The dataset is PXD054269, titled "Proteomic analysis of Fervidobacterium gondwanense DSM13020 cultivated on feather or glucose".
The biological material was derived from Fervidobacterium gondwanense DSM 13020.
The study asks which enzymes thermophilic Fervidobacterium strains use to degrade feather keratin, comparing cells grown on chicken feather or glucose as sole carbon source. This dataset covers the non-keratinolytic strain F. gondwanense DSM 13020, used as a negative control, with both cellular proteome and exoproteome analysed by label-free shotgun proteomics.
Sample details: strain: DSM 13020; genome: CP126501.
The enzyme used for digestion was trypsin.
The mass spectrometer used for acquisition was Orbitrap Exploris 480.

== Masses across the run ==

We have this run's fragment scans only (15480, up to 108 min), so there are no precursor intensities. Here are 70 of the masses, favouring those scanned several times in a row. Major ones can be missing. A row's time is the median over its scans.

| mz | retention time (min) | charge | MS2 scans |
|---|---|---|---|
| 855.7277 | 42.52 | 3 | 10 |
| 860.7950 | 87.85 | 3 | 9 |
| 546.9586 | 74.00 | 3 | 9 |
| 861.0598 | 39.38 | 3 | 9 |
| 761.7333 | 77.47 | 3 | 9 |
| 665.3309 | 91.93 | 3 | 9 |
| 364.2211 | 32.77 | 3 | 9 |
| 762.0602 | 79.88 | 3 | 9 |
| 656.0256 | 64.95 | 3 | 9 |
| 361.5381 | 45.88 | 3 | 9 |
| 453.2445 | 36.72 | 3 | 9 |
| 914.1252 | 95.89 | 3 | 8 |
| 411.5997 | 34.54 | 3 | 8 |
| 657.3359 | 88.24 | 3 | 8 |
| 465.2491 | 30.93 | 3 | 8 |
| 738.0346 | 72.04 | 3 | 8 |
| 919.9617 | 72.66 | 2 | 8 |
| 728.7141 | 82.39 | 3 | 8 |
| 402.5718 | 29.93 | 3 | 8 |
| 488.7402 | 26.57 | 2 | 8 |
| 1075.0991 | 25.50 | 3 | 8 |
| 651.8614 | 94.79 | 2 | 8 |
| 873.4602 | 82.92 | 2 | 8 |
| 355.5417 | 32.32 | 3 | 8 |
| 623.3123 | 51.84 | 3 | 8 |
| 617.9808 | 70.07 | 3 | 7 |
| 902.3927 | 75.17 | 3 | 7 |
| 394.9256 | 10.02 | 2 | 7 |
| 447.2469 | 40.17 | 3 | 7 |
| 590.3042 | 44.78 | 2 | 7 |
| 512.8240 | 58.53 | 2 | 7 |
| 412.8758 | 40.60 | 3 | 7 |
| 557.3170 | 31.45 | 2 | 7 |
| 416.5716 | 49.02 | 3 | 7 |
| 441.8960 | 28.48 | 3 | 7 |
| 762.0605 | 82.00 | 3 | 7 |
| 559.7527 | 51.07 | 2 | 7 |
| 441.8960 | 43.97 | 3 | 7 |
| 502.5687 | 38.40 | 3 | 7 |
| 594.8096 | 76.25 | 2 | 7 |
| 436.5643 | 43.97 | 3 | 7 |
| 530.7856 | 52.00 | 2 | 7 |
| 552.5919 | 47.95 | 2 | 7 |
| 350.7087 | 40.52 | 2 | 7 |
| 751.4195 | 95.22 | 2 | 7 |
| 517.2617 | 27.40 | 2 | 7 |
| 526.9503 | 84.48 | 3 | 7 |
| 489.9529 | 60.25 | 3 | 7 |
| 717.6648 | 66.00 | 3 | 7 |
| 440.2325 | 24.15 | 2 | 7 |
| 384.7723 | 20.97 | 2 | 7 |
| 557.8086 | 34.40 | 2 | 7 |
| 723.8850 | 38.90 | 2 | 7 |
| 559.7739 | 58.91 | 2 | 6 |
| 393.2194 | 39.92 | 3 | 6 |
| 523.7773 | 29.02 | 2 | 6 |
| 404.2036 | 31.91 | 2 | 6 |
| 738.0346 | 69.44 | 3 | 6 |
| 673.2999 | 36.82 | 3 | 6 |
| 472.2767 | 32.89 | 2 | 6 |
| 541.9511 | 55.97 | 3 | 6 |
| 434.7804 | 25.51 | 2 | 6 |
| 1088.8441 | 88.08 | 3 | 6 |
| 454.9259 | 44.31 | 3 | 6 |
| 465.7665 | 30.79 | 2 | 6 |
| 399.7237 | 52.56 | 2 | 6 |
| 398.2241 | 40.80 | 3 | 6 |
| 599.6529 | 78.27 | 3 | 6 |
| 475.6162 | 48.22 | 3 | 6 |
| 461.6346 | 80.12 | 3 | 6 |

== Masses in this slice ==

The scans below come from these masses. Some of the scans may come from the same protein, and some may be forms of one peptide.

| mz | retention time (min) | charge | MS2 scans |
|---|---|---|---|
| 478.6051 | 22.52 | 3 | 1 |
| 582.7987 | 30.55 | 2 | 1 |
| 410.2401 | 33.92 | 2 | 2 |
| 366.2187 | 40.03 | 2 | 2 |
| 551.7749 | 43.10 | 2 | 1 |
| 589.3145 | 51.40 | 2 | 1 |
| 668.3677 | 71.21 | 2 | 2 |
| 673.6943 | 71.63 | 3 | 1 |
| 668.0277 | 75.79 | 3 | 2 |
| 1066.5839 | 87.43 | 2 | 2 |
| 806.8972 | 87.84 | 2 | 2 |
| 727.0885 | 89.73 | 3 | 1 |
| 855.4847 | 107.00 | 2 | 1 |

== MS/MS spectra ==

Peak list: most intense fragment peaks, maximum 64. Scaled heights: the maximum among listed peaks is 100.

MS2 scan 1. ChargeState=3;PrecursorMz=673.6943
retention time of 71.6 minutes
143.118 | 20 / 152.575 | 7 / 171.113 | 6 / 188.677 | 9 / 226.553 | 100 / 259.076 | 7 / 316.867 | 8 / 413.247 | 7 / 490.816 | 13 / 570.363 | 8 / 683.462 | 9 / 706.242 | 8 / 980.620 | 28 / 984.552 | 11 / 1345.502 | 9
Assignment: GIEM[Oxidation]AYEEVPTVLGRPIK isolated at M+1
Certainty: low
Other possibilities: none found
From: Amino acid/amide ABC transporter substrate-binding protein, HAAT family (TC 3.A.1.4.-) (SAMN02745226_00286, A0A1M7RX01), if the peptide is right
Ion assignments:
* 980.620 = y9
* 143.118 = a2
* 490.816 = y9(2+)
* 683.462 = y6
* 570.363 = y5
* 171.113 = b2

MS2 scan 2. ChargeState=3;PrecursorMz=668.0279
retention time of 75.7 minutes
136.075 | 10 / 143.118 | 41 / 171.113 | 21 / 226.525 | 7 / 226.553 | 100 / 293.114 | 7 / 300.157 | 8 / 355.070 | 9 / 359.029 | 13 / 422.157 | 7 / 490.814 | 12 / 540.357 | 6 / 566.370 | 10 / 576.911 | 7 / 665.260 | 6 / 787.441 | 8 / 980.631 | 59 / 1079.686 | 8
Assignment: GIEMAYEEVPTVLGRPIK
Certainty: low
Other possibilities: none found
From: Amino acid/amide ABC transporter substrate-binding protein, HAAT family (TC 3.A.1.4.-) (SAMN02745226_00286, A0A1M7RX01), if the peptide is right
Ion assignments:
* 980.631 = y9
* 143.118 = a2
* 171.113 = b2
* 490.814 = y9(2+)
* 136.075 = Imm-Y
* 1079.686 = y10
* 300.157 = b3
* 422.157 = int YEE
* 293.114 = int YE
* 540.357 = y10(2+)

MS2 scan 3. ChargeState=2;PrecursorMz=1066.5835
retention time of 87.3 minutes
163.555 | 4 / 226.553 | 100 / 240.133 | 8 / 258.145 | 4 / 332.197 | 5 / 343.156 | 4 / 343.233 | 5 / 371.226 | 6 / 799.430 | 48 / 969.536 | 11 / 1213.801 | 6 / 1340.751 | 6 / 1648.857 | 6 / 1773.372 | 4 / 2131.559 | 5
Assignment: VSAILGTYSSALGIPGAEIANK
Certainty: fairly high
Other possibilities: none found
From: Amino acid/amide ABC transporter substrate-binding protein, HAAT family (TC 3.A.1.4.-) (SAMN02745226_00286, A0A1M7RX01)
Ion assignments:
* 799.430 = y8
* 969.536 = y10
* 240.133 = b3-18
* 371.226 = b4
* 1648.857 = y17
* 343.233 = a4
* 332.197 = y3
* 258.145 = b3

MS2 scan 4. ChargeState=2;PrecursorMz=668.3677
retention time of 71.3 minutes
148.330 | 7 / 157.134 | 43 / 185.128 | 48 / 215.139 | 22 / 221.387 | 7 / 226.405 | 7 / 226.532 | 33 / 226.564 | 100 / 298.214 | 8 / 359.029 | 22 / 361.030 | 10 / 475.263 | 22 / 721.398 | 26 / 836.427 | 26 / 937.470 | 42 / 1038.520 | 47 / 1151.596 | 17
Assignment: ALLTTDFVGVSGR
Certainty: high
Other possibilities: none found
From: Amino acid/amide ABC transporter substrate-binding protein, HAAT family (TC 3.A.1.4.-) (SAMN02745226_00286, A0A1M7RX01)
Ion assignments:
* 185.128 = b2
* 1038.520 = y10
* 157.134 = a2
* 937.470 = y9
* 721.398 = y7
* 836.427 = y8
* 215.139 = int LT
* 475.263 = y5
* 1151.596 = y11
* 298.214 = b3

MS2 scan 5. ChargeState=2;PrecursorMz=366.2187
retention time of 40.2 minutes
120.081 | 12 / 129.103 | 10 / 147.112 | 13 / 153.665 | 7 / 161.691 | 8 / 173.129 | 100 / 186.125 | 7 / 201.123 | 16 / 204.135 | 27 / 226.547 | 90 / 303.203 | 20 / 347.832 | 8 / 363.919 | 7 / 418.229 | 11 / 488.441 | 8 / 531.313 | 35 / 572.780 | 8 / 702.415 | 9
Assignment: SILDVGK
Certainty: fairly high
Other possibilities: none found
From: Fibronectin type-III domain-containing protein (SAMN02745226_00129, A0A1M7RTP7)
Ion assignments:
* 173.129 = a2
* 531.313 = y5
* 204.135 = y2
* 303.203 = y3
* 201.123 = b2
* 147.112 = y1
* 418.229 = y4
* 129.103 = y1-18
* 186.125 = y2-18

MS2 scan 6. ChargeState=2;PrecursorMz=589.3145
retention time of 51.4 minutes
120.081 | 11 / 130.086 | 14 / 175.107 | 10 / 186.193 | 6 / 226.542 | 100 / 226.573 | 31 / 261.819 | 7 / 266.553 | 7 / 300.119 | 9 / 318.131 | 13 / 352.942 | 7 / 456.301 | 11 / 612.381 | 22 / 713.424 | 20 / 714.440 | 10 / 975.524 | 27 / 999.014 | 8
Assignment: TTDFTGVAPIR
Certainty: high
Other possibilities: none found
From: Fibronectin type-III domain-containing protein (SAMN02745226_00129, A0A1M7RTP7)
Ion assignments:
* 975.524 = y9
* 612.381 = y6
* 713.424 = y7
* 318.131 = b3
* 456.301 = y4
* 120.081 = Imm-F
* 175.107 = a2
* 300.119 = b3-18

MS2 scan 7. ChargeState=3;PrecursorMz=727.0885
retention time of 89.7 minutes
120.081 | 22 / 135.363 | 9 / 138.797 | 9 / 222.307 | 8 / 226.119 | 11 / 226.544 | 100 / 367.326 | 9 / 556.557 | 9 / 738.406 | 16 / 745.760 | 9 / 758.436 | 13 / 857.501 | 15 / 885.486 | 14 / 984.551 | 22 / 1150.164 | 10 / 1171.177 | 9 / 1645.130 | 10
Assignment: KANPDVIFVPAGIVGDAALIAK
Certainty: low
Other possibilities: none found
From: Amino acid/amide ABC transporter substrate-binding protein, HAAT family (TC 3.A.1.4.-) (SAMN02745226_00286, A0A1M7RX01), if the peptide is right
Ion assignments:
* 120.081 = Imm-F
* 984.551 = b9
* 738.406 = b7
* 857.501 = y9
* 885.486 = b8
* 758.436 = y8
* 226.119 = int PAG

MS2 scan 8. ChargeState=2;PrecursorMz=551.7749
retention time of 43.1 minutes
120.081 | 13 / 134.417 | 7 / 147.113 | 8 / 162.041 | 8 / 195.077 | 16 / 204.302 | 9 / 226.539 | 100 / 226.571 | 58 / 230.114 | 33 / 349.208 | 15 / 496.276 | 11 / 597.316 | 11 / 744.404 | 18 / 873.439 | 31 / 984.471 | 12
Assignment: TQEFTFTTK
Certainty: high
Other possibilities: none found
From: Fibronectin type-III domain-containing protein (SAMN02745226_00129, A0A1M7RTP7)
Ion assignments:
* 230.114 = b2
* 873.439 = y7
* 744.404 = y6
* 349.208 = y3
* 120.081 = Imm-F
* 984.471 = y8-17
* 597.316 = y5
* 496.276 = y4
* 147.113 = y1

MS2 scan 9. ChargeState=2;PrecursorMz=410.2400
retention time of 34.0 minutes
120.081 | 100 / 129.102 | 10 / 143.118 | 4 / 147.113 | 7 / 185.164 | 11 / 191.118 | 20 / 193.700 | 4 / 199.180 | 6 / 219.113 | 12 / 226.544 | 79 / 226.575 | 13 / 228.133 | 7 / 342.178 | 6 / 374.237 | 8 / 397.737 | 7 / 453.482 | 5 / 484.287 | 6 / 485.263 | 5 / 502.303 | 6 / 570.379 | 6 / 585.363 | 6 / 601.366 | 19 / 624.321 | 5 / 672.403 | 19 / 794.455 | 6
Assignment: FAVQNLK
Certainty: high
Other possibilities: none found
From: Amino acid/amide ABC transporter substrate-binding protein, HAAT family (TC 3.A.1.4.-) (SAMN02745226_00286, A0A1M7RX01)
Ion assignments:
* 120.081 = Imm-F
* 191.118 = a2
* 672.403 = y6
* 601.366 = y5
* 219.113 = b2
* 129.102 = y1-18
* 374.237 = y3
* 228.133 = int VQ
* 147.113 = y1
* 502.303 = y4
* 342.178 = int VQN
* 484.287 = y4-18

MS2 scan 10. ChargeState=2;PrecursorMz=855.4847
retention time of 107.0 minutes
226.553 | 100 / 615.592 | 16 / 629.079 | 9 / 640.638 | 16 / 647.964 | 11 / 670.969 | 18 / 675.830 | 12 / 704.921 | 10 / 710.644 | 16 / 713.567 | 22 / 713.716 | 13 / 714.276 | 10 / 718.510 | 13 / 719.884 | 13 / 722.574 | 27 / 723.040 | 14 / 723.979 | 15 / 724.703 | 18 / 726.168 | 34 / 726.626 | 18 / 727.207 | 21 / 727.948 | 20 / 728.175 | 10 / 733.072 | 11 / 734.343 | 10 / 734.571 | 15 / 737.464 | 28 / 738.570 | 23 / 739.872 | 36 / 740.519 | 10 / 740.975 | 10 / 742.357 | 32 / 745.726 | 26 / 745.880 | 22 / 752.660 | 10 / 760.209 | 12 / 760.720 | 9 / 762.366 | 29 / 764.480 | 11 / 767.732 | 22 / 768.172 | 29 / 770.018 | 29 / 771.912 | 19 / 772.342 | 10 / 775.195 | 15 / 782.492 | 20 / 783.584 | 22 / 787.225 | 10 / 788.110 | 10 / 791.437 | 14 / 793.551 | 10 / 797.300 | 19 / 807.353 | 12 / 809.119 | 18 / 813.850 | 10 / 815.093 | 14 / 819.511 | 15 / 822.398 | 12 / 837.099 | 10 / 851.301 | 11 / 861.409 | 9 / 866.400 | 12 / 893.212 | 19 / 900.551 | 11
Assignment: no peptide assigned

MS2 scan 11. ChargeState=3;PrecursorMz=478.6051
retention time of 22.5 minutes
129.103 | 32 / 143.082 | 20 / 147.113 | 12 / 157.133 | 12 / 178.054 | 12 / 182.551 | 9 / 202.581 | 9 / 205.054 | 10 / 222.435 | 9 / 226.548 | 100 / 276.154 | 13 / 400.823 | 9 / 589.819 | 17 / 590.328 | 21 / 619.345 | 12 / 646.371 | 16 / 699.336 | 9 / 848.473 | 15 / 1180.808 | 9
Assignment: AALSDKTKPFVEK
Certainty: high
Other possibilities: none found
From: Amino acid/amide ABC transporter substrate-binding protein, HAAT family (TC 3.A.1.4.-) (SAMN02745226_00286, A0A1M7RX01)
Ion assignments:
* 129.103 = y1-18
* 143.082 = b2
* 589.819 = y10(2+)
* 646.371 = y11(2+)
* 848.473 = y7
* 276.154 = y2
* 619.345 = y5
* 147.113 = y1

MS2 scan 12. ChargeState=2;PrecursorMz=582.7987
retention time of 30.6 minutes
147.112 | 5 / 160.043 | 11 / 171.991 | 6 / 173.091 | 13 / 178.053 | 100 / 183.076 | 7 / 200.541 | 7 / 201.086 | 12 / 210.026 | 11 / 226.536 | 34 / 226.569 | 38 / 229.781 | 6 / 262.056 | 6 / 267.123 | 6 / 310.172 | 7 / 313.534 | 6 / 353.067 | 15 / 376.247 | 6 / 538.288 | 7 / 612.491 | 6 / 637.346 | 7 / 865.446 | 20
Assignment: EAVNNVEVYK
Certainty: high
Other possibilities: none found
From: Fibronectin type-III domain-containing protein (SAMN02745226_00129, A0A1M7RTP7)
Ion assignments:
* 865.446 = y7
* 173.091 = a2
* 201.086 = b2
* 538.288 = y4
* 310.172 = y2
* 183.076 = b2-18
* 637.346 = y5
* 147.112 = y1

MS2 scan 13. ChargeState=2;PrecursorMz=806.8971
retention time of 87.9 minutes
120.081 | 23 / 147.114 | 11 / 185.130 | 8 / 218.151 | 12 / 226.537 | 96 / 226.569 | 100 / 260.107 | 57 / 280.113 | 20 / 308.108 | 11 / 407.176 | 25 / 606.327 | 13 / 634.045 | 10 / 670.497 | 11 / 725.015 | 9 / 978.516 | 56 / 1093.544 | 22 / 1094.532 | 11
Assignment: VC[Carbamidomethyl]FIDPFQGTVMAK
Certainty: high
Other possibilities: none found
From: Amino acid/amide ABC transporter substrate-binding protein, HAAT family (TC 3.A.1.4.-) (SAMN02745226_00286, A0A1M7RX01)
Ion assignments:
* 260.107 = b2
* 978.516 = y9
* 407.176 = b3
* 120.081 = Imm-F
* 1093.544 = y10
* 280.113 = int C[Carbamidomethyl]F-28
* 606.327 = y6
* 218.151 = y2
* 308.108 = int C[Carbamidomethyl]F
* 147.114 = y1

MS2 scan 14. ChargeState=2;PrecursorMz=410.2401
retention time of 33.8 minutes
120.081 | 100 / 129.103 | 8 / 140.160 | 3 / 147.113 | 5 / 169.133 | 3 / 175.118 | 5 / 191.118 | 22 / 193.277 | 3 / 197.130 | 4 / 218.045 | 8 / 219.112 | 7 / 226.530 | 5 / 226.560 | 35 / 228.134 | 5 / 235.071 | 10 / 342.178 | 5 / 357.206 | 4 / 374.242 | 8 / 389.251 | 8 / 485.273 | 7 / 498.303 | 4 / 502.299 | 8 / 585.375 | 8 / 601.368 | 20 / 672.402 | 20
Same precursor as scan 9 and at about the same time. Shared peaks include scan 9's b2, y1, y3, y4, y5 and y6.
Assignment: FAVQNLK
Certainty: high
Other possibilities: none found
From: Amino acid/amide ABC transporter substrate-binding protein, HAAT family (TC 3.A.1.4.-) (SAMN02745226_00286, A0A1M7RX01)
Ion assignments:
* 120.081 = Imm-F
* 191.118 = a2
* 672.402 = y6
* 601.368 = y5
* 502.299 = y4
* 129.103 = y1-18
* 374.242 = y3
* 485.273 = y4-17
* 219.112 = b2
* 228.134 = int VQ
* 147.113 = y1
* 342.178 = int VQN

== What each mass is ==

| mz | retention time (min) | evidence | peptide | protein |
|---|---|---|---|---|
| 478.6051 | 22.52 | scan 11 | AALSDKTKPFVEK | Amino acid/amide ABC transporter substrate-binding protein, HAAT family (TC 3.A.1.4.-) (A0A1M7RX01) |
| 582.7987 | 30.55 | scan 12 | EAVNNVEVYK | Fibronectin type-III domain-containing protein (A0A1M7RTP7) |
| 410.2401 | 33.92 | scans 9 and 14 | FAVQNLK | Amino acid/amide ABC transporter substrate-binding protein, HAAT family (TC 3.A.1.4.-) (A0A1M7RX01) |
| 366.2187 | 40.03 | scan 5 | SILDVGK | Fibronectin type-III domain-containing protein (A0A1M7RTP7) |
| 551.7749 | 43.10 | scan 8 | TQEFTFTTK | Fibronectin type-III domain-containing protein (A0A1M7RTP7) |
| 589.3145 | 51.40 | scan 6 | TTDFTGVAPIR | Fibronectin type-III domain-containing protein (A0A1M7RTP7) |
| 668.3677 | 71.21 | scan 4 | ALLTTDFVGVSGR | Amino acid/amide ABC transporter substrate-binding protein, HAAT family (TC 3.A.1.4.-) (A0A1M7RX01) |
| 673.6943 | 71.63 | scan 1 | GIEM[Oxidation]AYEEVPTVLGRPIK isolated at M+1 (uncertain) | Amino acid/amide ABC transporter substrate-binding protein, HAAT family (TC 3.A.1.4.-) (A0A1M7RX01), if the peptide is right |
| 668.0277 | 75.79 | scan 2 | GIEMAYEEVPTVLGRPIK (uncertain) | Amino acid/amide ABC transporter substrate-binding protein, HAAT family (TC 3.A.1.4.-) (A0A1M7RX01), if the peptide is right |
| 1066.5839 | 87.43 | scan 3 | VSAILGTYSSALGIPGAEIANK | Amino acid/amide ABC transporter substrate-binding protein, HAAT family (TC 3.A.1.4.-) (A0A1M7RX01) |
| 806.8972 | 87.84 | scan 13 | VC[Carbamidomethyl]FIDPFQGTVMAK | Amino acid/amide ABC transporter substrate-binding protein, HAAT family (TC 3.A.1.4.-) (A0A1M7RX01) |
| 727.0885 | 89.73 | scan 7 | KANPDVIFVPAGIVGDAALIAK (uncertain) | Amino acid/amide ABC transporter substrate-binding protein, HAAT family (TC 3.A.1.4.-) (A0A1M7RX01), if the peptide is right |
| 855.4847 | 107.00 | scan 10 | unknown | - |

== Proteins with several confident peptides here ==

- Scans 3, 4, 9, 11, 13 and 14: 5 peptides of Amino acid/amide ABC transporter substrate-binding protein, HAAT family (TC 3.A.1.4.-) (SAMN02745226_00286, A0A1M7RX01). These scans cover residues 88-109, 134-154, 276-288 and 329-341 of its 373 residues. Scans 1, 2 and 7 may belong here too.
- Scans 5, 6, 8 and 12: 4 peptides of Fibronectin type-III domain-containing protein (SAMN02745226_00129, A0A1M7RTP7). These scans cover residues 77-86, 316-324, 397-403 and 687-697 of its 738 residues.